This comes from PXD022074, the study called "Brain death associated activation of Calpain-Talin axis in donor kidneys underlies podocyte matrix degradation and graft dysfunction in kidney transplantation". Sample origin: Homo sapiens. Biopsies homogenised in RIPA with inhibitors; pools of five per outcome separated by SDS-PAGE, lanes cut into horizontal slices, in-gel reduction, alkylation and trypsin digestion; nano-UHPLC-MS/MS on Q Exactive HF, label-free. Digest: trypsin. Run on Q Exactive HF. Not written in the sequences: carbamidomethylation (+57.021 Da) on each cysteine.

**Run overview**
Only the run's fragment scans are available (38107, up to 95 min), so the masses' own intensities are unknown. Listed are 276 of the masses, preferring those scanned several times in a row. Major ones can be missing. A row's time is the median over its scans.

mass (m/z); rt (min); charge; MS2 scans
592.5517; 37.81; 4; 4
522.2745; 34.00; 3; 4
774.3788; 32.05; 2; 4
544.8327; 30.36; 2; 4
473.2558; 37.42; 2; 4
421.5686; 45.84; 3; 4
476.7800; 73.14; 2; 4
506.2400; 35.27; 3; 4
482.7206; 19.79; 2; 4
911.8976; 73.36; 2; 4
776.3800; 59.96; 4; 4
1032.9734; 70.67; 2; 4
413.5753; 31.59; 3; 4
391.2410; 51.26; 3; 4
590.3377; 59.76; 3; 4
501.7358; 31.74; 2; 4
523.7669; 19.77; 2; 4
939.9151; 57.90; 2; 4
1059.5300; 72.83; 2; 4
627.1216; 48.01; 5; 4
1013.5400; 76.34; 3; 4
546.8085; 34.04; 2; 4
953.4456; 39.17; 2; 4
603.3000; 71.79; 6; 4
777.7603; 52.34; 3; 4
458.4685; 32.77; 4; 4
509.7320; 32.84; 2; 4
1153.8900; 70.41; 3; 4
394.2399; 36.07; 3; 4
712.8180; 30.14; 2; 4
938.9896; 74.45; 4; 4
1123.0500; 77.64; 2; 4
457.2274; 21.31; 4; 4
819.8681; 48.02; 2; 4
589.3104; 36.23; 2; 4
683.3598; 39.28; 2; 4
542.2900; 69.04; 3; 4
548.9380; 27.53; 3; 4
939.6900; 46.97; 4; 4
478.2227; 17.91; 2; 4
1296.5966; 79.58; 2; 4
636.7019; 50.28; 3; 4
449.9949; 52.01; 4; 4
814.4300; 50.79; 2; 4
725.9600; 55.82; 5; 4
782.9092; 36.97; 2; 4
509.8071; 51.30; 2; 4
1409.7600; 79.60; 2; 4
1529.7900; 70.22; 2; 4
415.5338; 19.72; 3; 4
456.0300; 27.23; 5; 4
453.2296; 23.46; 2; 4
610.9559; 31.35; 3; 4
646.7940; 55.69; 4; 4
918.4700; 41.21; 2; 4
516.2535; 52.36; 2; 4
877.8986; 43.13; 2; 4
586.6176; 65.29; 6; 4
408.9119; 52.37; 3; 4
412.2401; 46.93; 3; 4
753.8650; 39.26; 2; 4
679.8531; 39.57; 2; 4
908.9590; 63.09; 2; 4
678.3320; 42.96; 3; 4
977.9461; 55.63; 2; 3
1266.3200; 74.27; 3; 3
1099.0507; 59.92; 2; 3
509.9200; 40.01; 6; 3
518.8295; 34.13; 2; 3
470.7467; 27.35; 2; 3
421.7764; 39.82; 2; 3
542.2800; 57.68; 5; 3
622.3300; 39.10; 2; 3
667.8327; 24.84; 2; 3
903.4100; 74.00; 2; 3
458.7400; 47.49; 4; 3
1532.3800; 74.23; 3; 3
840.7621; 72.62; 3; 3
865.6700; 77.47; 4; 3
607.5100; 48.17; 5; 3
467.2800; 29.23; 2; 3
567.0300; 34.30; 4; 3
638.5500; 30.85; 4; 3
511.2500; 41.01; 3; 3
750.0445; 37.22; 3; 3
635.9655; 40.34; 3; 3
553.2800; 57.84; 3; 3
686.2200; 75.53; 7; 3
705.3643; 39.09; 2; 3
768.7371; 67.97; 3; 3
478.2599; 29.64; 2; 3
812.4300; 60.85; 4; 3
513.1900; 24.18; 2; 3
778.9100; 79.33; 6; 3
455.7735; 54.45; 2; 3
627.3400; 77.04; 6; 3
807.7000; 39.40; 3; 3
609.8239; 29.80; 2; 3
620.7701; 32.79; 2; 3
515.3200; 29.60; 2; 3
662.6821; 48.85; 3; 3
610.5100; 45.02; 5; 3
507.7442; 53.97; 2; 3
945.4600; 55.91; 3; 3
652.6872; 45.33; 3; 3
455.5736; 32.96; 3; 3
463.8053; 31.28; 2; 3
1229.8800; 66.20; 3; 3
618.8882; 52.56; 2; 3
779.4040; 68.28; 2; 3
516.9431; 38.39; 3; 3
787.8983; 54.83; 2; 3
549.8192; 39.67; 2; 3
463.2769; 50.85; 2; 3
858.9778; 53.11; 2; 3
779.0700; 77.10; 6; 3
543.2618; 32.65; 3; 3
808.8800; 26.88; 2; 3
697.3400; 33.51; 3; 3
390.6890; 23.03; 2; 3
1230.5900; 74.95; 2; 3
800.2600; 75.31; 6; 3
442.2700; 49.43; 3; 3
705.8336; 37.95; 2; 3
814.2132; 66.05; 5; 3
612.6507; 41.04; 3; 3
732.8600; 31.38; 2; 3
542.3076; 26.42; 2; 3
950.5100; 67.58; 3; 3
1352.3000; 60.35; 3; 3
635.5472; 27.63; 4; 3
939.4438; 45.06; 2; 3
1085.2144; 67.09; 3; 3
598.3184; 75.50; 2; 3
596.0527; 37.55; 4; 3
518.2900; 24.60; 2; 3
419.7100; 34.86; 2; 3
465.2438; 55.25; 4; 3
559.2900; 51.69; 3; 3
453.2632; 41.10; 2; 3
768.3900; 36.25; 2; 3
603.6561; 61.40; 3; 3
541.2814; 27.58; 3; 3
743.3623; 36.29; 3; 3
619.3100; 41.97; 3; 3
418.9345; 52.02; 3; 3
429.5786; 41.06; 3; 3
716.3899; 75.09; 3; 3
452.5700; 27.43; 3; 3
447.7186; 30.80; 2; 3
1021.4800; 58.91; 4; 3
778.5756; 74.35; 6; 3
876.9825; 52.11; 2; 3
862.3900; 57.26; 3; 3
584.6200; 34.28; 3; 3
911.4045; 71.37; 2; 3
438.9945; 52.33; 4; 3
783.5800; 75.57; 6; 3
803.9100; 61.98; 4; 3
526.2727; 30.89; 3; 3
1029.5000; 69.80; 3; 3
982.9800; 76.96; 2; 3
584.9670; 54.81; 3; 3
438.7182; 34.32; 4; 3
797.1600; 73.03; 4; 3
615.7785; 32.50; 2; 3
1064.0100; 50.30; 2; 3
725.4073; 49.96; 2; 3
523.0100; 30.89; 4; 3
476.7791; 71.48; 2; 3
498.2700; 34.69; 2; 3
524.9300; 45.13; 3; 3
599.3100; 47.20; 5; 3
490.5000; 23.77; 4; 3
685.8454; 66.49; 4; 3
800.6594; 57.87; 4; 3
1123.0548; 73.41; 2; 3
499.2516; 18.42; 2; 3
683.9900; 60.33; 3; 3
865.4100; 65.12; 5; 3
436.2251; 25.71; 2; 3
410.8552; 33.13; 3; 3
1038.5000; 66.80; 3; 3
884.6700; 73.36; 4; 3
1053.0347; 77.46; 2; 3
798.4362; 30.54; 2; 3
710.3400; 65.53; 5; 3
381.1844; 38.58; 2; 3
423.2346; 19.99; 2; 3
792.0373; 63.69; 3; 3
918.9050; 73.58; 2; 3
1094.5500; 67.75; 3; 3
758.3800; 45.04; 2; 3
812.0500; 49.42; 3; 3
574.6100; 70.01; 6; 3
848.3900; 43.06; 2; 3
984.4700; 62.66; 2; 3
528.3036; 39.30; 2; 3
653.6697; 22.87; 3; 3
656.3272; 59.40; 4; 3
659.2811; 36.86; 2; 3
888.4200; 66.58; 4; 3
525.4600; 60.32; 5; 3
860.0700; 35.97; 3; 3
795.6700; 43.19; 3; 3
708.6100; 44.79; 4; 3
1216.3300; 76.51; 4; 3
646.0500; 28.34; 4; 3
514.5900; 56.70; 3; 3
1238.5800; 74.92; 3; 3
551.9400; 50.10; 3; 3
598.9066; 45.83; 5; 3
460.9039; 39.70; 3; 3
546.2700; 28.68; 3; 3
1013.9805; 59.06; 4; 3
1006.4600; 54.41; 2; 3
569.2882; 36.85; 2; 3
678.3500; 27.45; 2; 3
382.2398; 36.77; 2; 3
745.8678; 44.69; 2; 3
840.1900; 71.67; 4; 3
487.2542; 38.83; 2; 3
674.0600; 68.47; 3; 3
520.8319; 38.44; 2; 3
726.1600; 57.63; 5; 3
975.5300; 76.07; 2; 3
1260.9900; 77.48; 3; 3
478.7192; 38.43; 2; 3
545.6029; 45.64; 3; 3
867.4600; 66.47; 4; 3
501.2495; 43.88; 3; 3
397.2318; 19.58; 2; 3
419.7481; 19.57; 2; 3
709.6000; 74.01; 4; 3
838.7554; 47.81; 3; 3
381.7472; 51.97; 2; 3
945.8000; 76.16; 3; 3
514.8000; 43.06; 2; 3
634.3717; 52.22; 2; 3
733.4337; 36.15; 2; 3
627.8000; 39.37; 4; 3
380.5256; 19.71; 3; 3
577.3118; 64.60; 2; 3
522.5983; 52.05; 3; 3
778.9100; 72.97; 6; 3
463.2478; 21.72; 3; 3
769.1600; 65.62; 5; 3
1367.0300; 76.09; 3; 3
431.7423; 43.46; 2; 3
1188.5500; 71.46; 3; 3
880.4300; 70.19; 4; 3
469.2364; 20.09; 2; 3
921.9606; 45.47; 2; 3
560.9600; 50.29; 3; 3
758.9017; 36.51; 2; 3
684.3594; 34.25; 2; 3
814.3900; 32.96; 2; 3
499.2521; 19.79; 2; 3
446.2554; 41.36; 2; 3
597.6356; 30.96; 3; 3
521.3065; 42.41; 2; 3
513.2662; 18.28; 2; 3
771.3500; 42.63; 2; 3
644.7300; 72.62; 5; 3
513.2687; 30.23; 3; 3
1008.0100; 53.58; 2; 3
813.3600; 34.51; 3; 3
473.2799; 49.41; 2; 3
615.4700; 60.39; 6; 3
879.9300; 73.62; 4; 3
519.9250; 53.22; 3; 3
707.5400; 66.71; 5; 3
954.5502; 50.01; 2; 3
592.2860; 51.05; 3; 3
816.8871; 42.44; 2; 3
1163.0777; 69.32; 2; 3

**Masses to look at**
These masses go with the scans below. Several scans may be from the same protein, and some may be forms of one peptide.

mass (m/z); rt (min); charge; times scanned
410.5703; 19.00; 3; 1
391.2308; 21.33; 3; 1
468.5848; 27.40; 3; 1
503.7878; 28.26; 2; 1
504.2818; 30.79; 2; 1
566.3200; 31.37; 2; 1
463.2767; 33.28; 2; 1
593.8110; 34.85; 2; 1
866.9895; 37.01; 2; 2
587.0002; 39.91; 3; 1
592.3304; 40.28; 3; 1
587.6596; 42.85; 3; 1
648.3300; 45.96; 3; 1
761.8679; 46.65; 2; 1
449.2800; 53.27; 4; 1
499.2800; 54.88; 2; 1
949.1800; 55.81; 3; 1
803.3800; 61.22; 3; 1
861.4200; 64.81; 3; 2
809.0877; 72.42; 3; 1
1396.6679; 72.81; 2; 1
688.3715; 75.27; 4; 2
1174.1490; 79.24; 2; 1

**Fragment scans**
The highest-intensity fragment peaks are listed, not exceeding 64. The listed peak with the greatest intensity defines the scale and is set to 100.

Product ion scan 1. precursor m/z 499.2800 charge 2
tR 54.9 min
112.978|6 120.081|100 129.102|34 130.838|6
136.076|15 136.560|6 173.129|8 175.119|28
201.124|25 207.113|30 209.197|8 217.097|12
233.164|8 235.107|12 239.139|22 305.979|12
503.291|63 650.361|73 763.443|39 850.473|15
Peptide: FSLFSAAVR
Estimated confidence: probable
Ions assigned:
112.978|6 [n/a] 120.081|100 [immonium F] 129.102|34 [n/a] 130.838|6 [n/a]
136.076|15 [n/a] 136.560|6 [n/a] 173.129|8 [internal SL-CO] 175.119|28 [y1+]
201.124|25 [internal SL] 207.113|30 [a2+] 209.197|8 [n/a] 217.097|12 [b2-H2O+]
233.164|8 [n/a] 235.107|12 [b2+] 239.139|22 [n/a] 305.979|12 [n/a]
503.291|63 [y5+] 650.361|73 [y6+] 763.443|39 [y7+] 850.473|15 [y8+]

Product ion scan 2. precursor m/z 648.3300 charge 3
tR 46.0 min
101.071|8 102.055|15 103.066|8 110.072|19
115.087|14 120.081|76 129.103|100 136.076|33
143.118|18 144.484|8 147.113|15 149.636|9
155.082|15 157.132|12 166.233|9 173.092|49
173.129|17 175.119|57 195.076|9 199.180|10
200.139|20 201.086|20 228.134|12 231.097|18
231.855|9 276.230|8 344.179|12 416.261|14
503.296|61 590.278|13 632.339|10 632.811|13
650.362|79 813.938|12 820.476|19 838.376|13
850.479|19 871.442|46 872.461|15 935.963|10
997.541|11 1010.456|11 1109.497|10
Peptide: AEDSEREKFSLFSAAVR picked at isotope +1
Estimated confidence: secure
Ions assigned:
101.071|8 [n/a] 102.055|15 [immonium E] 103.066|8 [n/a] 110.072|19 [n/a]
115.087|14 [n/a] 120.081|76 [immonium F] 129.103|100 [n/a] 136.076|33 [n/a]
143.118|18 [n/a] 144.484|8 [n/a] 147.113|15 [n/a] 149.636|9 [n/a]
155.082|15 [n/a] 157.132|12 [n/a] 166.233|9 [n/a] 173.092|49 [a2+]
173.129|17 [n/a] 175.119|57 [y1+] 195.076|9 [n/a] 199.180|10 [n/a]
200.139|20 [n/a] 201.086|20 [b2+] 228.134|12 [n/a] 231.097|18 [n/a]
231.855|9 [n/a] 276.230|8 [n/a] 344.179|12 [n/a] 416.261|14 [y4+]
503.296|61 [y5+] 590.278|13 [b10++] 632.339|10 [n/a] 632.811|13 [n/a]
650.362|79 [y6+] 813.938|12 [y14++] 820.476|19 [n/a] 838.376|13 [n/a]
850.479|19 [y8+] 871.442|46 [y15++] 872.461|15 [n/a] 935.963|10 [y16++]
997.541|11 [y9+] 1010.456|11 [n/a] 1109.497|10 [n/a]

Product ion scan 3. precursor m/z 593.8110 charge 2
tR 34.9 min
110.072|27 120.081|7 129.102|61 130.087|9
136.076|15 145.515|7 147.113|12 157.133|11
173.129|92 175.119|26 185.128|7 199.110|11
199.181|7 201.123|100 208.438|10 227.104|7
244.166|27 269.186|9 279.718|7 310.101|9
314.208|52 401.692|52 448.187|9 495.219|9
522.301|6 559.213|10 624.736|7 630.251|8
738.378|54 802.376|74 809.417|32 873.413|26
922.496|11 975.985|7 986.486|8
Peptide: SLLAPEM[Oxidation]GQPK
Estimated confidence: secure
Ions assigned:
110.072|27 [n/a] 120.081|7 [n/a] 129.102|61 [y1-H2O+] 130.087|9 [y1-NH3+]
136.076|15 [n/a] 145.515|7 [n/a] 147.113|12 [y1+] 157.133|11 [internal LA-CO]
173.129|92 [a2+] 175.119|26 [n/a] 185.128|7 [internal LA] 199.110|11 [internal PE-CO]
199.181|7 [n/a] 201.123|100 [b2+] 208.438|10 [n/a] 227.104|7 [internal PE]
244.166|27 [y2+] 269.186|9 [n/a] 279.718|7 [n/a] 310.101|9 [n/a]
314.208|52 [b3+] 401.692|52 [y7++] 448.187|9 [n/a] 495.219|9 [n/a]
522.301|6 [n/a] 559.213|10 [n/a] 624.736|7 [n/a] 630.251|8 [n/a]
738.378|54 [y7-CH4SO+] 802.376|74 [y7+] 809.417|32 [y8-CH4SO+] 873.413|26 [y8+]
922.496|11 [y9-CH4SO+] 975.985|7 [n/a] 986.486|8 [n/a]

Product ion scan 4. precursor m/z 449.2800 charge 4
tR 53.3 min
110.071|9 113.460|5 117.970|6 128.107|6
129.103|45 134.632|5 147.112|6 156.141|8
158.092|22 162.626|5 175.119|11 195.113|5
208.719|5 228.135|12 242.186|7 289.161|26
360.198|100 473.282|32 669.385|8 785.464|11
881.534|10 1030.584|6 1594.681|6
Peptide: LNAKEIVLKAQILAGGR
Estimated confidence: secure
Ions assigned:
110.071|9 [n/a] 113.460|5 [n/a] 117.970|6 [n/a] 128.107|6 [n/a]
129.103|45 [n/a] 134.632|5 [n/a] 147.112|6 [n/a] 156.141|8 [n/a]
158.092|22 [y1-NH3+] 162.626|5 [n/a] 175.119|11 [y1+] 195.113|5 [n/a]
208.719|5 [n/a] 228.135|12 [b2+] 242.186|7 [internal LK] 289.161|26 [y3+]
360.198|100 [y4+] 473.282|32 [y5+] 669.385|8 [b6+] 785.464|11 [y8+]
881.534|10 [b8+] 1030.584|6 [n/a] 1594.681|6 [n/a]

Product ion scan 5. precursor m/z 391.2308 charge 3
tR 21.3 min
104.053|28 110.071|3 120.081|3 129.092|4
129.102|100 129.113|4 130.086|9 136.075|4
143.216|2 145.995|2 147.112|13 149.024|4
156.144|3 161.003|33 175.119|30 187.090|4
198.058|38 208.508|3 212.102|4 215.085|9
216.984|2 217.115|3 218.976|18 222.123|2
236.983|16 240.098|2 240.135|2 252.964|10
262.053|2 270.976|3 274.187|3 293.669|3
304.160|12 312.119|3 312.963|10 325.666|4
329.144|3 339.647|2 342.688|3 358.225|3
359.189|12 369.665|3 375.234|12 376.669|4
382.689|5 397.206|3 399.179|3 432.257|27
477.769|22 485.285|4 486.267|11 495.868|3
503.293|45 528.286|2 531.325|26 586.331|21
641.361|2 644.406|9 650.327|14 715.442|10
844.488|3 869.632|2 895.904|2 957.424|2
Peptide: AKQEALVKER
Estimated confidence: secure
Ions assigned:
104.053|28 [n/a] 110.071|3 [n/a] 120.081|3 [n/a] 129.092|4 [n/a]
129.102|100 [n/a] 129.113|4 [immonium R] 130.086|9 [n/a] 136.075|4 [n/a]
143.216|2 [n/a] 145.995|2 [n/a] 147.112|13 [n/a] 149.024|4 [n/a]
156.144|3 [n/a] 161.003|33 [n/a] 175.119|30 [y1+] 187.090|4 [n/a]
198.058|38 [n/a] 208.508|3 [n/a] 212.102|4 [n/a] 215.085|9 [n/a]
216.984|2 [n/a] 217.115|3 [n/a] 218.976|18 [n/a] 222.123|2 [n/a]
236.983|16 [n/a] 240.098|2 [n/a] 240.135|2 [n/a] 252.964|10 [n/a]
262.053|2 [n/a] 270.976|3 [n/a] 274.187|3 [n/a] 293.669|3 [n/a]
304.160|12 [y2+] 312.119|3 [n/a] 312.963|10 [n/a] 325.666|4 [n/a]
329.144|3 [internal QEA] 339.647|2 [n/a] 342.688|3 [n/a] 358.225|3 [y6++]
359.189|12 [n/a] 369.665|3 [n/a] 375.234|12 [n/a] 376.669|4 [n/a]
382.689|5 [n/a] 397.206|3 [n/a] 399.179|3 [n/a] 432.257|27 [y3+]
477.769|22 [y8-H2O++] 485.285|4 [n/a] 486.267|11 [n/a] 495.868|3 [n/a]
503.293|45 [n/a] 528.286|2 [b5+] 531.325|26 [y4+] 586.331|21 [n/a]
641.361|2 [b6+] 644.406|9 [y5+] 650.327|14 [n/a] 715.442|10 [y6+]
844.488|3 [y7+] 869.632|2 [n/a] 895.904|2 [n/a] 957.424|2 [n/a]

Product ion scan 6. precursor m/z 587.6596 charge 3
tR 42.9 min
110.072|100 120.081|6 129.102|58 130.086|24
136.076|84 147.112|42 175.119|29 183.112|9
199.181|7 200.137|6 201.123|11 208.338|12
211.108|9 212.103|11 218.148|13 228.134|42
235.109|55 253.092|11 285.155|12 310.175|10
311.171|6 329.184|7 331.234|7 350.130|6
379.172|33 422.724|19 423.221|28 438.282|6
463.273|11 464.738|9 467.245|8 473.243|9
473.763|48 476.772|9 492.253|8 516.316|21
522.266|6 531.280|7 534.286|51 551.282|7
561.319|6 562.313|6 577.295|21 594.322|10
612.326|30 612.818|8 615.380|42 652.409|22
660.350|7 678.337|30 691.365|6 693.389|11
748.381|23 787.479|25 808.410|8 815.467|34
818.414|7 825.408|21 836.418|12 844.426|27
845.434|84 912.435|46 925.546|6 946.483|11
Peptide: [Formyl]-GGVHLTKDPNVVGQLAK
Estimated confidence: favoured
Ions assigned:
110.072|100 [immonium H] 120.081|6 [n/a] 129.102|58 [y1-H2O+] 130.086|24 [y1-NH3+]
136.076|84 [n/a] 147.112|42 [y1+] 175.119|29 [n/a] 183.112|9 [n/a]
199.181|7 [n/a] 200.137|6 [y2-H2O+] 201.123|11 [y2-NH3+] 208.338|12 [n/a]
211.108|9 [n/a] 212.103|11 [n/a] 218.148|13 [y2+] 228.134|42 [n/a]
235.109|55 [n/a] 253.092|11 [n/a] 285.155|12 [internal VGQ] 310.175|10 [n/a]
311.171|6 [internal PNV] 329.184|7 [n/a] 331.234|7 [y3+] 350.130|6 [n/a]
379.172|33 [b4+] 422.724|19 [n/a] 423.221|28 [n/a] 438.282|6 [n/a]
463.273|11 [y9++] 464.738|9 [n/a] 467.245|8 [b9++] 473.243|9 [n/a]
473.763|48 [n/a] 476.772|9 [n/a] 492.253|8 [b5+] 516.316|21 [y5+]
522.266|6 [n/a] 531.280|7 [n/a] 534.286|51 [n/a] 551.282|7 [n/a]
561.319|6 [n/a] 562.313|6 [n/a] 577.295|21 [n/a] 594.322|10 [n/a]
612.326|30 [n/a] 612.818|8 [n/a] 615.380|42 [y6+] 652.409|22 [n/a]
660.350|7 [n/a] 678.337|30 [n/a] 691.365|6 [n/a] 693.389|11 [n/a]
748.381|23 [n/a] 787.479|25 [n/a] 808.410|8 [n/a] 815.467|34 [n/a]
818.414|7 [b8-H2O+] 825.408|21 [n/a] 836.418|12 [b8+] 844.426|27 [n/a]
845.434|84 [n/a] 912.435|46 [n/a] 925.546|6 [y9+] 946.483|11 [n/a]

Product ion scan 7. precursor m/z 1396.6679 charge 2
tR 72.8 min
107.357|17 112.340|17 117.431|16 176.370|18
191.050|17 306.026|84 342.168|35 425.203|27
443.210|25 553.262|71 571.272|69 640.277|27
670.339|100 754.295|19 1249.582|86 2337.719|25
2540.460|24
Peptide: [Acetyl]-IDATQVEVNPFGETPEGQVVCFDAK
Estimated confidence: uncertain
Ions assigned:
107.357|17 [n/a] 112.340|17 [n/a] 117.431|16 [n/a] 176.370|18 [n/a]
191.050|17 [n/a] 306.026|84 [n/a] 342.168|35 [b3+] 425.203|27 [b4-H2O+]
443.210|25 [b4+] 553.262|71 [b5-H2O+] 571.272|69 [b5+] 640.277|27 [y5+]
670.339|100 [b6+] 754.295|19 [n/a] 1249.582|86 [y11+] 2337.719|25 [n/a]
2540.460|24 [n/a]

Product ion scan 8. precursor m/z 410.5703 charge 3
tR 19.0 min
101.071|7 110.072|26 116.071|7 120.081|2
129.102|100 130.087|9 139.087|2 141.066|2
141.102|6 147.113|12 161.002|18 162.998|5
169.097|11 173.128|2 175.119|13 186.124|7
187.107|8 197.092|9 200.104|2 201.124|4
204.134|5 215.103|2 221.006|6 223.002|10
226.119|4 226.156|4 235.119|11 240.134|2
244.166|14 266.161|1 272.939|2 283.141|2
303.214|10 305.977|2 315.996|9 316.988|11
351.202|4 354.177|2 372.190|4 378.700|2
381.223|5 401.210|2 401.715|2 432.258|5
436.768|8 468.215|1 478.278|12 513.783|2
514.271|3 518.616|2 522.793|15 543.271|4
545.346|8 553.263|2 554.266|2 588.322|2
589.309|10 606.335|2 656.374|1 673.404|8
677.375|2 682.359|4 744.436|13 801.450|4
Peptide: AASAKGAAGAAGAKK
Estimated confidence: probable
Ions assigned:
101.071|7 [n/a] 110.072|26 [n/a] 116.071|7 [n/a] 120.081|2 [n/a]
129.102|100 [y1-H2O+] 130.087|9 [y1-NH3+] 139.087|2 [n/a] 141.066|2 [n/a]
141.102|6 [n/a] 147.113|12 [y1+] 161.002|18 [n/a] 162.998|5 [n/a]
169.097|11 [n/a] 173.128|2 [n/a] 175.119|13 [n/a] 186.124|7 [n/a]
187.107|8 [n/a] 197.092|9 [n/a] 200.104|2 [n/a] 201.124|4 [n/a]
204.134|5 [n/a] 215.103|2 [n/a] 221.006|6 [n/a] 223.002|10 [n/a]
226.119|4 [n/a] 226.156|4 [n/a] 235.119|11 [n/a] 240.134|2 [n/a]
244.166|14 [n/a] 266.161|1 [n/a] 272.939|2 [n/a] 283.141|2 [b4-H2O+]
303.214|10 [n/a] 305.977|2 [n/a] 315.996|9 [n/a] 316.988|11 [n/a]
351.202|4 [n/a] 354.177|2 [n/a] 372.190|4 [n/a] 378.700|2 [b10++]
381.223|5 [n/a] 401.210|2 [n/a] 401.715|2 [n/a] 432.258|5 [n/a]
436.768|8 [n/a] 468.215|1 [n/a] 478.278|12 [n/a] 513.783|2 [n/a]
514.271|3 [n/a] 518.616|2 [n/a] 522.793|15 [n/a] 543.271|4 [n/a]
545.346|8 [y6+] 553.263|2 [n/a] 554.266|2 [n/a] 588.322|2 [n/a]
589.309|10 [n/a] 606.335|2 [n/a] 656.374|1 [y8-NH3+] 673.404|8 [y8+]
677.375|2 [n/a] 682.359|4 [n/a] 744.436|13 [y9+] 801.450|4 [y10+]

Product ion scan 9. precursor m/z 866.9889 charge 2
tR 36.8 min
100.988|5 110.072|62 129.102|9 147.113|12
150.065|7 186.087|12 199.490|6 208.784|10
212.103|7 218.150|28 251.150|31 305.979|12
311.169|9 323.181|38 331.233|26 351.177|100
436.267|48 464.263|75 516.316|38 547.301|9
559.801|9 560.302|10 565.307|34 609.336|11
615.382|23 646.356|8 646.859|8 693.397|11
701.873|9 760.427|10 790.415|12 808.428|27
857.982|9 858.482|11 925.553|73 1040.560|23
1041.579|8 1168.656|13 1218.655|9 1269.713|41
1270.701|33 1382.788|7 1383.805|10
Peptide: GGVHLTKDPNVVGQLAK
Estimated confidence: secure
Ions assigned:
100.988|5 [n/a] 110.072|62 [immonium H] 129.102|9 [y1-H2O+] 147.113|12 [y1+]
150.065|7 [n/a] 186.087|12 [internal GQ] 199.490|6 [n/a] 208.784|10 [n/a]
212.103|7 [internal PN] 218.150|28 [y2+] 251.150|31 [internal HL] 305.979|12 [n/a]
311.169|9 [internal PNV] 323.181|38 [a4+] 331.233|26 [y3+] 351.177|100 [b4+]
436.267|48 [a5+] 464.263|75 [b5+] 516.316|38 [y5+] 547.301|9 [b6-H2O+]
559.801|9 [b11++] 560.302|10 [b11++ M+1] 565.307|34 [b6+] 609.336|11 [b12++]
615.382|23 [y6+] 646.356|8 [n/a] 646.859|8 [n/a] 693.397|11 [b7+]
701.873|9 [b14++] 760.427|10 [y14++] 790.415|12 [b8-H2O+] 808.428|27 [b8+]
857.982|9 [p-H2O++] 858.482|11 [p-NH3++] 925.553|73 [y9+] 1040.560|23 [y10+]
1041.579|8 [n/a] 1168.656|13 [y11+] 1218.655|9 [n/a] 1269.713|41 [y12+]
1270.701|33 [n/a] 1382.788|7 [y13+] 1383.805|10 [n/a]

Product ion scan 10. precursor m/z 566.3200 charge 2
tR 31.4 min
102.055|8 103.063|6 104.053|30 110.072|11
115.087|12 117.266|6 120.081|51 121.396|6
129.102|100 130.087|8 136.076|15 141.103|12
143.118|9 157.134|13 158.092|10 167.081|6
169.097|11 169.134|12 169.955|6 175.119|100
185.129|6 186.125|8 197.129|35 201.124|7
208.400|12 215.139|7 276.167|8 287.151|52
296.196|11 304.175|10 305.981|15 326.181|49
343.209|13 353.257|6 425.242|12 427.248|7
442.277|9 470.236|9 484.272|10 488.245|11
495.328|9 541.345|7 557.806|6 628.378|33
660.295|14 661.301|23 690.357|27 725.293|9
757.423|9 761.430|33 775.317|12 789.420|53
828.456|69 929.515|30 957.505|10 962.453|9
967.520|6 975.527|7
Peptide: FRAESVVPAR
Estimated confidence: secure
Ions assigned:
102.055|8 [immonium E] 103.063|6 [n/a] 104.053|30 [n/a] 110.072|11 [n/a]
115.087|12 [n/a] 117.266|6 [n/a] 120.081|51 [immonium F] 121.396|6 [n/a]
129.102|100 [n/a] 130.087|8 [n/a] 136.076|15 [n/a] 141.103|12 [internal PA-CO]
143.118|9 [n/a] 157.134|13 [n/a] 158.092|10 [y1-NH3+] 167.081|6 [n/a]
169.097|11 [internal PA] 169.134|12 [internal VP-CO] 169.955|6 [n/a] 175.119|100 [y1+]
185.129|6 [n/a] 186.125|8 [n/a] 197.129|35 [internal VP] 201.124|7 [n/a]
208.400|12 [n/a] 215.139|7 [n/a] 276.167|8 [n/a] 287.151|52 [b2-NH3+]
296.196|11 [internal VVP] 304.175|10 [b2+] 305.981|15 [n/a] 326.181|49 [y3-NH3+]
343.209|13 [y3+] 353.257|6 [n/a] 425.242|12 [n/a] 427.248|7 [n/a]
442.277|9 [y4+] 470.236|9 [n/a] 484.272|10 [y9-NH3++] 488.245|11 [n/a]
495.328|9 [n/a] 541.345|7 [y5+] 557.806|6 [p-NH3++] 628.378|33 [y6+]
660.295|14 [n/a] 661.301|23 [n/a] 690.357|27 [b6+] 725.293|9 [n/a]
757.423|9 [y7+] 761.430|33 [a7+] 775.317|12 [n/a] 789.420|53 [b7+]
828.456|69 [y8+] 929.515|30 [n/a] 957.505|10 [n/a] 962.453|9 [n/a]
967.520|6 [n/a] 975.527|7 [n/a]

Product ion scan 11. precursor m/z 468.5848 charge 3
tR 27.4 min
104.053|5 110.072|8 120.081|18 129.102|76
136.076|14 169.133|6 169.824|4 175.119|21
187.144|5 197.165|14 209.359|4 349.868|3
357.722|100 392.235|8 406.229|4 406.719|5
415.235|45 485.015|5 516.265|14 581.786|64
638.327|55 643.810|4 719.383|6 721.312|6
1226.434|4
Peptide: KLMSDN[Deamidated]GVRVQR
Estimated confidence: secure
Ions assigned:
104.053|5 [immonium M] 110.072|8 [n/a] 120.081|18 [n/a] 129.102|76 [n/a]
136.076|14 [n/a] 169.133|6 [n/a] 169.824|4 [n/a] 175.119|21 [y1+]
187.144|5 [n/a] 197.165|14 [n/a] 209.359|4 [n/a] 349.868|3 [n/a]
357.722|100 [y6++] 392.235|8 [n/a] 406.229|4 [n/a] 406.719|5 [y7-NH3++]
415.235|45 [y7++] 485.015|5 [n/a] 516.265|14 [y9++] 581.786|64 [y10++]
638.327|55 [y11++] 643.810|4 [n/a] 719.383|6 [n/a] 721.312|6 [n/a]
1226.434|4 [n/a]

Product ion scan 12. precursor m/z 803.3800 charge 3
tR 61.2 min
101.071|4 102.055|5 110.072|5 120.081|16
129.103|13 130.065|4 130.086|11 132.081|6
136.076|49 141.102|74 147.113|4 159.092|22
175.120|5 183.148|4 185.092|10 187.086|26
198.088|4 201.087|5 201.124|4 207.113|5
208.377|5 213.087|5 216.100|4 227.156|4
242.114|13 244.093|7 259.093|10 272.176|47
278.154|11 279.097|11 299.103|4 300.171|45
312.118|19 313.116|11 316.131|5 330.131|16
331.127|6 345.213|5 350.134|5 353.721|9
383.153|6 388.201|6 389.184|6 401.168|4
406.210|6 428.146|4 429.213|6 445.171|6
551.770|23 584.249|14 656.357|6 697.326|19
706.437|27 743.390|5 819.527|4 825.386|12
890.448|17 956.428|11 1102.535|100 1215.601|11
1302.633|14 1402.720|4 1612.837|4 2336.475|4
Peptide: LWEEAAYDQSLPDFSHIQMK
Estimated confidence: secure
Ions assigned:
101.071|4 [immonium Q] 102.055|5 [immonium E] 110.072|5 [immonium H] 120.081|16 [immonium F]
129.103|13 [y1-H2O+] 130.065|4 [n/a] 130.086|11 [y1-NH3+] 132.081|6 [n/a]
136.076|49 [immonium Y] 141.102|74 [n/a] 147.113|4 [y1+] 159.092|22 [immonium W]
175.120|5 [n/a] 183.148|4 [n/a] 185.092|10 [internal PD-CO] 187.086|26 [n/a]
198.088|4 [internal QS-H2O] 201.087|5 [internal EA] 201.124|4 [internal SL] 207.113|5 [n/a]
208.377|5 [n/a] 213.087|5 [internal PD] 216.100|4 [internal QS] 227.156|4 [n/a]
242.114|13 [n/a] 244.093|7 [internal DQ] 259.093|10 [internal EE] 272.176|47 [a2+]
278.154|11 [y2+] 279.097|11 [internal YD] 299.103|4 [n/a] 300.171|45 [b2+]
312.118|19 [internal EEA-H2O] 313.116|11 [internal DQS-H2O] 316.131|5 [internal WE] 330.131|16 [internal EEA]
331.127|6 [internal DQS] 345.213|5 [n/a] 350.134|5 [internal AYD] 353.721|9 [n/a]
383.153|6 [n/a] 388.201|6 [y3-H2O+] 389.184|6 [y3-NH3+] 401.168|4 [internal EEAA]
406.210|6 [y3+] 428.146|4 [n/a] 429.213|6 [b3+] 445.171|6 [internal WEE]
551.770|23 [y9++] 584.249|14 [internal PDFSH] 656.357|6 [y5+] 697.326|19 [internal PDFSHI]
706.437|27 [n/a] 743.390|5 [y6+] 819.527|4 [n/a] 825.386|12 [n/a]
890.448|17 [y7+] 956.428|11 [n/a] 1102.535|100 [y9+] 1215.601|11 [y10+]
1302.633|14 [y11+] 1402.720|4 [n/a] 1612.837|4 [n/a] 2336.475|4 [n/a]

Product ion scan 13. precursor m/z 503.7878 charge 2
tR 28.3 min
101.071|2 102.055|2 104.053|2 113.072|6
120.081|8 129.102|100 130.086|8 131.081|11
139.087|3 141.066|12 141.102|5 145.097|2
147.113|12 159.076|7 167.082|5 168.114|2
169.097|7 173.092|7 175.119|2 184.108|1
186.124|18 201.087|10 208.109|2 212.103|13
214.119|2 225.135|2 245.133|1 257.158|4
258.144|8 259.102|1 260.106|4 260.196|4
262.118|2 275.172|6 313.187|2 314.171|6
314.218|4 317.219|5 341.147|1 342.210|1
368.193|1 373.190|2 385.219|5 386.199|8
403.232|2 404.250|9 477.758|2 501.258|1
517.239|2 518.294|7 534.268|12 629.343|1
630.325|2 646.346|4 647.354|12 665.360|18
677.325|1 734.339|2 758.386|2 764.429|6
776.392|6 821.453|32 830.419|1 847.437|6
Peptide: GKGVFNSGLK
Estimated confidence: secure
Ions assigned:
101.071|2 [n/a] 102.055|2 [n/a] 104.053|2 [n/a] 113.072|6 [n/a]
120.081|8 [immonium F] 129.102|100 [y1-H2O+] 130.086|8 [y1-NH3+] 131.081|11 [n/a]
139.087|3 [n/a] 141.066|12 [n/a] 141.102|5 [n/a] 145.097|2 [n/a]
147.113|12 [y1+] 159.076|7 [n/a] 167.082|5 [n/a] 168.114|2 [b2-H2O+]
169.097|7 [b2-NH3+] 173.092|7 [n/a] 175.119|2 [n/a] 184.108|1 [n/a]
186.124|18 [b2+] 201.087|10 [n/a] 208.109|2 [n/a] 212.103|13 [n/a]
214.119|2 [n/a] 225.135|2 [b3-H2O+] 245.133|1 [n/a] 257.158|4 [n/a]
258.144|8 [internal SGL] 259.102|1 [internal NSG] 260.106|4 [n/a] 260.196|4 [y2+]
262.118|2 [n/a] 275.172|6 [n/a] 313.187|2 [n/a] 314.171|6 [n/a]
314.218|4 [a4+] 317.219|5 [y3+] 341.147|1 [n/a] 342.210|1 [b4+]
368.193|1 [n/a] 373.190|2 [n/a] 385.219|5 [n/a] 386.199|8 [n/a]
403.232|2 [n/a] 404.250|9 [y4+] 477.758|2 [n/a] 501.258|1 [n/a]
517.239|2 [n/a] 518.294|7 [y5+] 534.268|12 [n/a] 629.343|1 [n/a]
630.325|2 [n/a] 646.346|4 [n/a] 647.354|12 [y6-H2O+] 665.360|18 [y6+]
677.325|1 [n/a] 734.339|2 [n/a] 758.386|2 [n/a] 764.429|6 [y7+]
776.392|6 [n/a] 821.453|32 [y8+] 830.419|1 [n/a] 847.437|6 [n/a]
Likely also present: GTAELMQQK [z=2] - b2+ 159.076, y2+ 275.172, y3+ 403.232, y4+ 534.268, y6+ 776.392, y7+ 847.437

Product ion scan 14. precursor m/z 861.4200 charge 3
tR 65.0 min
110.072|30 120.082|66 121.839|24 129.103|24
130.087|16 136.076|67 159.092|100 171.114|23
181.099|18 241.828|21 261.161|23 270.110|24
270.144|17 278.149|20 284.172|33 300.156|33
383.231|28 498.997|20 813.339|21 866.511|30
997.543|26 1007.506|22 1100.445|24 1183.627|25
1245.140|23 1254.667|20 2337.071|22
Peptide: LGTSDGGEGGPGDVQAWMEAAVVIHK picked at isotope +1
Estimated confidence: probable
Ions assigned:
110.072|30 [immonium H] 120.082|66 [n/a] 121.839|24 [n/a] 129.103|24 [y1-H2O+]
130.087|16 [y1-NH3+] 136.076|67 [n/a] 159.092|100 [immonium W] 171.114|23 [b2+]
181.099|18 [n/a] 241.828|21 [n/a] 261.161|23 [n/a] 270.110|24 [internal PGD]
270.144|17 [n/a] 278.149|20 [n/a] 284.172|33 [y2+] 300.156|33 [n/a]
383.231|28 [n/a] 498.997|20 [n/a] 813.339|21 [b10-H2O+] 866.511|30 [y8+]
997.543|26 [y9+] 1007.506|22 [n/a] 1100.445|24 [b13+] 1183.627|25 [y10+]
1245.140|23 [n/a] 1254.667|20 [y11+] 2337.071|22 [n/a]

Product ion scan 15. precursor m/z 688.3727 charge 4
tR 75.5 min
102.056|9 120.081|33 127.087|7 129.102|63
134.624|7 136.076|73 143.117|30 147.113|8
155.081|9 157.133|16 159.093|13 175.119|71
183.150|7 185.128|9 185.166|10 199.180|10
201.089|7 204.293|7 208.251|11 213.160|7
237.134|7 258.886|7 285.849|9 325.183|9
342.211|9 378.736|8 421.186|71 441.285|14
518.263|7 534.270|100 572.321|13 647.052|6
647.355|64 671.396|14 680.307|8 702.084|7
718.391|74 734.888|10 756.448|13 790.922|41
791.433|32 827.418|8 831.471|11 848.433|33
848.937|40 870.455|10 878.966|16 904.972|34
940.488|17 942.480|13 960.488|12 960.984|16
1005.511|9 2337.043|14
Peptide: VNKVMVAEALDISRETYLAILMDR
Estimated confidence: secure
Ions assigned:
102.056|9 [immonium E] 120.081|33 [n/a] 127.087|7 [n/a] 129.102|63 [n/a]
134.624|7 [n/a] 136.076|73 [immonium Y] 143.117|30 [n/a] 147.113|8 [n/a]
155.081|9 [n/a] 157.133|16 [internal AL-CO] 159.093|13 [n/a] 175.119|71 [y1+]
183.150|7 [n/a] 185.128|9 [internal AL] 185.166|10 [n/a] 199.180|10 [n/a]
201.089|7 [internal AE] 204.293|7 [n/a] 208.251|11 [n/a] 213.160|7 [n/a]
237.134|7 [n/a] 258.886|7 [n/a] 285.849|9 [n/a] 325.183|9 [b3-NH3+]
342.211|9 [b3+] 378.736|8 [n/a] 421.186|71 [y3+] 441.285|14 [b4+]
518.263|7 [n/a] 534.270|100 [y4+] 572.321|13 [b5+] 647.052|6 [n/a]
647.355|64 [y5+] 671.396|14 [b6+] 680.307|8 [n/a] 702.084|7 [n/a]
718.391|74 [y6+] 734.888|10 [n/a] 756.448|13 [n/a] 790.922|41 [y13++]
791.433|32 [n/a] 827.418|8 [n/a] 831.471|11 [y7+] 848.433|33 [y14++]
848.937|40 [y14++ M+1] 870.455|10 [b16-NH3++] 878.966|16 [b16++] 904.972|34 [y15++]
940.488|17 [y16++] 942.480|13 [n/a] 960.488|12 [b17++] 960.984|16 [b17++ M+1]
1005.511|9 [n/a] 2337.043|14 [n/a]

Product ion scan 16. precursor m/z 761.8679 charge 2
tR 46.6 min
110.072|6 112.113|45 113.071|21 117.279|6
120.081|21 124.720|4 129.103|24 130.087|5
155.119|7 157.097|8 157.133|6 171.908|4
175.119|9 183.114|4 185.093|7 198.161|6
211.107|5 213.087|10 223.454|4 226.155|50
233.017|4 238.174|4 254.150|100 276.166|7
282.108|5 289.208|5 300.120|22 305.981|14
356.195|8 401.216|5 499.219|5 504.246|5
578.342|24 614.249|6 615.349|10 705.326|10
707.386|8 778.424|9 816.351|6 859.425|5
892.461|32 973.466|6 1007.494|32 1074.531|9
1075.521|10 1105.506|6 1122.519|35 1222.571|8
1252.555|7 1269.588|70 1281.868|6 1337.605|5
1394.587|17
Peptide: no reliable match

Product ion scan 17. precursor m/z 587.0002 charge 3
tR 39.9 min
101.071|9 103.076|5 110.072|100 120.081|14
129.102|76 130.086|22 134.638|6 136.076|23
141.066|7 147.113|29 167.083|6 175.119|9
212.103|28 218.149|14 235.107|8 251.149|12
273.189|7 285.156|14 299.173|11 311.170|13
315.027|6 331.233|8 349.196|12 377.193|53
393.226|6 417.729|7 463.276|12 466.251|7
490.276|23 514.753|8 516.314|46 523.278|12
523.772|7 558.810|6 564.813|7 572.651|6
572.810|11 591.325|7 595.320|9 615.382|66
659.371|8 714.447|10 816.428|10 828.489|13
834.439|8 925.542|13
Relative to scan 9, this peptide measures about 26.02 Da heavier. Recurring here: that scan's y1+, y2+, y3+, y5+, y6+ and y9+. Shifted by that mass, divided by the ion's charge: scan 9's b4+ to 377.193, b5+ to 490.276, b6+ to 591.325, b8+ to 834.439, b11++ to 572.810.
Peptide: [Delta:H(2)C(2)]-GGVHLTKDPNVVGQLAK
Estimated confidence: probable
Ions assigned:
101.071|9 [immonium Q] 103.076|5 [n/a] 110.072|100 [immonium H] 120.081|14 [n/a]
129.102|76 [y1-H2O+] 130.086|22 [y1-NH3+] 134.638|6 [n/a] 136.076|23 [n/a]
141.066|7 [b2+] 147.113|29 [y1+] 167.083|6 [n/a] 175.119|9 [n/a]
212.103|28 [internal PN] 218.149|14 [y2+] 235.107|8 [n/a] 251.149|12 [internal HL]
273.189|7 [n/a] 285.156|14 [internal VGQ] 299.173|11 [internal GQL] 311.170|13 [internal PNV]
315.027|6 [n/a] 331.233|8 [y3+] 349.196|12 [a4+] 377.193|53 [b4+]
393.226|6 [n/a] 417.729|7 [b8++] 463.276|12 [y9++] 466.251|7 [b9++]
490.276|23 [b5+] 514.753|8 [b10-NH3++] 516.314|46 [y5+] 523.278|12 [b10++]
523.772|7 [n/a] 558.810|6 [n/a] 564.813|7 [n/a] 572.651|6 [n/a]
572.810|11 [b11++] 591.325|7 [b6+] 595.320|9 [internal PNVVGQ] 615.382|66 [y6+]
659.371|8 [n/a] 714.447|10 [y7+] 816.428|10 [b8-H2O+] 828.489|13 [y8+]
834.439|8 [b8+] 925.542|13 [y9+]

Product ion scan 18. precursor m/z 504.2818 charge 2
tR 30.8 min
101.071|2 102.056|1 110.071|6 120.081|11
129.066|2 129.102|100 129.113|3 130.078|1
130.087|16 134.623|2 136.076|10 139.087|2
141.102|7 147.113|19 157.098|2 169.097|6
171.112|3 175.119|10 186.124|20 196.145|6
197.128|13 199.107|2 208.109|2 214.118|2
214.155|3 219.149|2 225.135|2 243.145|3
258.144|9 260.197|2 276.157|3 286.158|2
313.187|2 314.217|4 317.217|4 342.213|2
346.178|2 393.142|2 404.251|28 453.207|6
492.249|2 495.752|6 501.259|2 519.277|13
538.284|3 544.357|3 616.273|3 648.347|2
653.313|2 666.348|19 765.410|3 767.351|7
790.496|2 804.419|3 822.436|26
Compared with scan 13, this peptide measures about 0.99 Da heavier. Recurring here: scan 13's b2+, b4+, y1+, y2+, y3+ and y4+. Moved by the same mass: that scan's y5+ to 519.277, y6+ to 666.348, y7+ to 765.410, y8+ to 822.436.
Peptide: GKGVFN[Deamidated]SGLK
Estimated confidence: secure
Ions assigned:
101.071|2 [n/a] 102.056|1 [n/a] 110.071|6 [n/a] 120.081|11 [immonium F]
129.066|2 [n/a] 129.102|100 [y1-H2O+] 129.113|3 [n/a] 130.078|1 [n/a]
130.087|16 [y1-NH3+] 134.623|2 [n/a] 136.076|10 [n/a] 139.087|2 [n/a]
141.102|7 [n/a] 147.113|19 [y1+] 157.098|2 [internal GV] 169.097|6 [b2-NH3+]
171.112|3 [internal GL] 175.119|10 [n/a] 186.124|20 [b2+] 196.145|6 [n/a]
197.128|13 [n/a] 199.107|2 [n/a] 208.109|2 [n/a] 214.118|2 [n/a]
214.155|3 [n/a] 219.149|2 [n/a] 225.135|2 [b3-H2O+] 243.145|3 [b3+]
258.144|9 [internal SGL] 260.197|2 [y2+] 276.157|3 [n/a] 286.158|2 [n/a]
313.187|2 [n/a] 314.217|4 [a4+] 317.217|4 [y3+] 342.213|2 [b4+]
346.178|2 [b7++] 393.142|2 [n/a] 404.251|28 [y4+] 453.207|6 [n/a]
492.249|2 [n/a] 495.752|6 [n/a] 501.259|2 [n/a] 519.277|13 [y5+]
538.284|3 [n/a] 544.357|3 [n/a] 616.273|3 [n/a] 648.347|2 [n/a]
653.313|2 [n/a] 666.348|19 [y6+] 765.410|3 [y7+] 767.351|7 [n/a]
790.496|2 [n/a] 804.419|3 [y8-H2O+] 822.436|26 [y8+]

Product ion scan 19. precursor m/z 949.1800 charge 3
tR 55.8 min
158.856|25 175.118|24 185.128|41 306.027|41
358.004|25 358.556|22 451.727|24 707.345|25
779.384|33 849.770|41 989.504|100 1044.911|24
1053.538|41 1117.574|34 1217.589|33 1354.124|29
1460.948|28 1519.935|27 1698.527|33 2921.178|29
Peptide: ALLLEAQKGPVSLQEAIREQASSYSR picked at isotope +1
Estimated confidence: uncertain
Ions assigned:
158.856|25 [n/a] 175.118|24 [y1+] 185.128|41 [b2+] 306.027|41 [n/a]
358.004|25 [n/a] 358.556|22 [n/a] 451.727|24 [n/a] 707.345|25 [n/a]
779.384|33 [n/a] 849.770|41 [y23+++] 989.504|100 [y18++] 1044.911|24 [n/a]
1053.538|41 [y19++] 1117.574|34 [y20++] 1217.589|33 [n/a] 1354.124|29 [n/a]
1460.948|28 [n/a] 1519.935|27 [n/a] 1698.527|33 [n/a] 2921.178|29 [n/a]

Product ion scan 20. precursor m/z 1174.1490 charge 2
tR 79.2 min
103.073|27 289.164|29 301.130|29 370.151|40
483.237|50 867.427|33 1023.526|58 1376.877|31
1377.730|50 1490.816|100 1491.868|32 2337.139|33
Peptide: NWSLIGSVLGALIGVAGSTYVNR
Estimated confidence: probable
Ions assigned:
103.073|27 [n/a] 289.164|29 [y2+] 301.130|29 [b2+] 370.151|40 [b3-H2O+]
483.237|50 [b4-H2O+] 867.427|33 [y8+] 1023.526|58 [y10+] 1376.877|31 [n/a]
1377.730|50 [y14+] 1490.816|100 [y15+] 1491.868|32 [n/a] 2337.139|33 [n/a]

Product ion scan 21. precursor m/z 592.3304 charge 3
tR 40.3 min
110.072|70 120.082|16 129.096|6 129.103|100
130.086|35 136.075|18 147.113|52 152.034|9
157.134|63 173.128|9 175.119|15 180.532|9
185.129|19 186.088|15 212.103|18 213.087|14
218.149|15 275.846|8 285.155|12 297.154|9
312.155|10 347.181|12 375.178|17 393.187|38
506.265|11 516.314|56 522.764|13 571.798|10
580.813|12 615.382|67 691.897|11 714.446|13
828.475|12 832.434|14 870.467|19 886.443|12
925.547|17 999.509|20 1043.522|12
Compared with scan 9, the neutral mass is about 42.01 Da heavier. Recurring here: scan 9's y1+, y2+, y5+, y6+ and y9+. Shifted by that mass, divided by the ion's charge: scan 9's b4+ to 393.187, b5+ to 506.265, b11++ to 580.813.
Peptide: [Acetyl]-GGVHLTKDPNVVGQLAK
Estimated confidence: favoured
Ions assigned:
110.072|70 [immonium H] 120.082|16 [n/a] 129.096|6 [n/a] 129.103|100 [y1-H2O+]
130.086|35 [y1-NH3+] 136.075|18 [n/a] 147.113|52 [y1+] 152.034|9 [n/a]
157.134|63 [internal LA-CO] 173.128|9 [n/a] 175.119|15 [n/a] 180.532|9 [n/a]
185.129|19 [internal LA] 186.088|15 [internal GQ] 212.103|18 [internal PN] 213.087|14 [internal DP]
218.149|15 [y2+] 275.846|8 [n/a] 285.155|12 [internal VGQ] 297.154|9 [n/a]
312.155|10 [n/a] 347.181|12 [n/a] 375.178|17 [b4-H2O+] 393.187|38 [b4+]
506.265|11 [b5+] 516.314|56 [y5+] 522.764|13 [b10-NH3++] 571.798|10 [b11-H2O++]
580.813|12 [b11++] 615.382|67 [y6+] 691.897|11 [y13++] 714.446|13 [y7+]
828.475|12 [n/a] 832.434|14 [b8-H2O+] 870.467|19 [n/a] 886.443|12 [n/a]
925.547|17 [y9+] 999.509|20 [n/a] 1043.522|12 [b10-H2O+]

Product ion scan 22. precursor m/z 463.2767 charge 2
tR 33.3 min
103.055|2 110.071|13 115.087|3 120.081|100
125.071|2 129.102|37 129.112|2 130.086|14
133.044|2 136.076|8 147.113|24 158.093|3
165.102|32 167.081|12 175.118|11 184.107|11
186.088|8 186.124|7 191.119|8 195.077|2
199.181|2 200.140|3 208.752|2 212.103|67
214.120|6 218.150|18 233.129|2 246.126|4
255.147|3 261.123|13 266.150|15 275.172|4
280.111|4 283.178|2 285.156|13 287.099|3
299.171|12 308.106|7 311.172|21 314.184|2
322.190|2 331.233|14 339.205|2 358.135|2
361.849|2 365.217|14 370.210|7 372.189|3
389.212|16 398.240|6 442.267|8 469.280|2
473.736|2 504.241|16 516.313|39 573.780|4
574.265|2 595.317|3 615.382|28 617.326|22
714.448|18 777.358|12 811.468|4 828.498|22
Compared with scan 9, this peptide measures about 807.42 Da lighter. Recurring here: that scan's y1+, y2+, y3+, y5+ and y6+.
Peptide: PNVVGQLAK
Estimated confidence: secure
Ions assigned:
103.055|2 [n/a] 110.071|13 [n/a] 115.087|3 [n/a] 120.081|100 [n/a]
125.071|2 [n/a] 129.102|37 [y1-H2O+] 129.112|2 [n/a] 130.086|14 [y1-NH3+]
133.044|2 [n/a] 136.076|8 [n/a] 147.113|24 [y1+] 158.093|3 [n/a]
165.102|32 [n/a] 167.081|12 [n/a] 175.118|11 [n/a] 184.107|11 [a2+]
186.088|8 [n/a] 186.124|7 [n/a] 191.119|8 [n/a] 195.077|2 [b2-NH3+]
199.181|2 [n/a] 200.140|3 [y2-H2O+] 208.752|2 [n/a] 212.103|67 [b2+]
214.120|6 [n/a] 218.150|18 [y2+] 233.129|2 [n/a] 246.126|4 [n/a]
255.147|3 [n/a] 261.123|13 [n/a] 266.150|15 [n/a] 275.172|4 [n/a]
280.111|4 [n/a] 283.178|2 [a3+] 285.156|13 [internal VGQ] 287.099|3 [n/a]
299.171|12 [internal GQL] 308.106|7 [n/a] 311.172|21 [b3+] 314.184|2 [n/a]
322.190|2 [n/a] 331.233|14 [y3+] 339.205|2 [n/a] 358.135|2 [n/a]
361.849|2 [n/a] 365.217|14 [n/a] 370.210|7 [internal NVVG] 372.189|3 [n/a]
389.212|16 [n/a] 398.240|6 [internal VGQL] 442.267|8 [y4-NH3+] 469.280|2 [n/a]
473.736|2 [n/a] 504.241|16 [n/a] 516.313|39 [y5+] 573.780|4 [n/a]
574.265|2 [n/a] 595.317|3 [b6+] 615.382|28 [y6+] 617.326|22 [n/a]
714.448|18 [y7+] 777.358|12 [n/a] 811.468|4 [y8-NH3+] 828.498|22 [y8+]

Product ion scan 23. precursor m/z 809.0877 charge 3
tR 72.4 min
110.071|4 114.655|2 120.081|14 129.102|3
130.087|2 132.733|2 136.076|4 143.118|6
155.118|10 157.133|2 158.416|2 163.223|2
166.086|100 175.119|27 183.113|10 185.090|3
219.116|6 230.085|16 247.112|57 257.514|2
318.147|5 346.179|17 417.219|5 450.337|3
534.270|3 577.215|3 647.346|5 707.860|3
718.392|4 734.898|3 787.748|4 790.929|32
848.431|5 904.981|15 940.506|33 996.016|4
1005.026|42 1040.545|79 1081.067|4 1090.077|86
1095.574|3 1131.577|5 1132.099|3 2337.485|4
Compared with scan 15, the neutral mass is about 325.22 Da lighter. Recurring here: that scan's y1+, y4+, y6+, y13++, y14++, y15++ and y16++. Shifted by that mass: scan 15's b6+ to 346.179 (b3+ here).
Peptide: VM[Oxidation]VAEALDISRETYLAILMDR
Estimated confidence: secure
Ions assigned:
110.071|4 [n/a] 114.655|2 [n/a] 120.081|14 [n/a] 129.102|3 [n/a]
130.087|2 [n/a] 132.733|2 [n/a] 136.076|4 [immonium Y] 143.118|6 [n/a]
155.118|10 [n/a] 157.133|2 [n/a] 158.416|2 [n/a] 163.223|2 [n/a]
166.086|100 [n/a] 175.119|27 [y1+] 183.113|10 [b2-CH4SO+] 185.090|3 [n/a]
219.116|6 [a2+] 230.085|16 [n/a] 247.112|57 [b2+] 257.514|2 [n/a]
318.147|5 [internal M[Oxidation]VA] 346.179|17 [b3+] 417.219|5 [b4+] 450.337|3 [n/a]
534.270|3 [y4+] 577.215|3 [n/a] 647.346|5 [n/a] 707.860|3 [n/a]
718.392|4 [y6+] 734.898|3 [n/a] 787.748|4 [n/a] 790.929|32 [y13++]
848.431|5 [y14++] 904.981|15 [y15++] 940.506|33 [y16++] 996.016|4 [y17-H2O++]
1005.026|42 [y17++] 1040.545|79 [y18++] 1081.067|4 [y19-H2O++] 1090.077|86 [y19++]
1095.574|3 [y9+] 1131.577|5 [n/a] 1132.099|3 [n/a] 2337.485|4 [n/a]

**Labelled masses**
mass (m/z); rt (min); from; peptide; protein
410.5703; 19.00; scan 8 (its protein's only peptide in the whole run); AASAKGAAGAAGAKK; PHOX2A (rests on one peptide)
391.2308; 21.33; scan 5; AKQEALVKER; FAM50A
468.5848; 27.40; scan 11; KLMSDN[Deamidated]GVRVQR; SUCLG2
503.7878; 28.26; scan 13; GKGVFNSGLK; SUCLG2
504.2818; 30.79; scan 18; GKGVFN[Deamidated]SGLK; SUCLG2
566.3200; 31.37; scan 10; FRAESVVPAR; MVD
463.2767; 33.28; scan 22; PNVVGQLAK; SUCLG2
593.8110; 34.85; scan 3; SLLAPEM[Oxidation]GQPK; BSND
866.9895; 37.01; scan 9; GGVHLTKDPNVVGQLAK; SUCLG2
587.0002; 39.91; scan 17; [Delta:H(2)C(2)]-GGVHLTKDPNVVGQLAK; SUCLG2
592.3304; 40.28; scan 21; [Acetyl]-GGVHLTKDPNVVGQLAK (uncertain); SUCLG2, if the peptide is right
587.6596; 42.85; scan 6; [Formyl]-GGVHLTKDPNVVGQLAK (uncertain); SUCLG2, if the peptide is right
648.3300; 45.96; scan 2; AEDSEREKFSLFSAAVR picked at isotope +1; CCDC51
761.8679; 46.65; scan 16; unlabelled; -
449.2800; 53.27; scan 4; LNAKEIVLKAQILAGGR; SUCLG2
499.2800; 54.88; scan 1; FSLFSAAVR; CCDC51 (or a close relative)
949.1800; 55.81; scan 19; ALLLEAQKGPVSLQEAIREQASSYSR picked at isotope +1 (uncertain); CCDC51, if the peptide is right
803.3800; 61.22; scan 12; LWEEAAYDQSLPDFSHIQMK; BSND
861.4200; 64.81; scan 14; LGTSDGGEGGPGDVQAWMEAAVVIHK picked at isotope +1; BSND
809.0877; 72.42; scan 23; VM[Oxidation]VAEALDISRETYLAILMDR; SUCLG2
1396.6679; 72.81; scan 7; [Acetyl]-IDATQVEVNPFGETPEGQVVCFDAK (only a guess); SUCLG2, if the peptide is right
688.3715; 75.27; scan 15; VNKVMVAEALDISRETYLAILMDR; SUCLG2
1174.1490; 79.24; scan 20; NWSLIGSVLGALIGVAGSTYVNR; CCDC51

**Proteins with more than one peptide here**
- Scans 1, 2 and 20: 3 peptides of Mitochondrial potassium channel (CCDC51, Q96ER9). These scans cover residues 171-187 and 202-224 of its 411 residues. 1 of the peptides could also come from a close relative. Scan 19 may belong here too.
- Scans 3, 12 and 14: 3 peptides of Barttin (BSND, Q8WZ55). These scans cover residues 101-120 and 130-166 of its 320 residues.
- Scans 4, 9, 11, 13, 15, 17, 18, 22 and 23: 7 peptides of Succinate--CoA ligase [GDP-forming] subunit beta, mitochondrial (SUCLG2, Q96I99). These scans cover residues 47-58, 75-118 and 137-160 of its 432 residues. Scans 6, 7 and 21 may belong here too.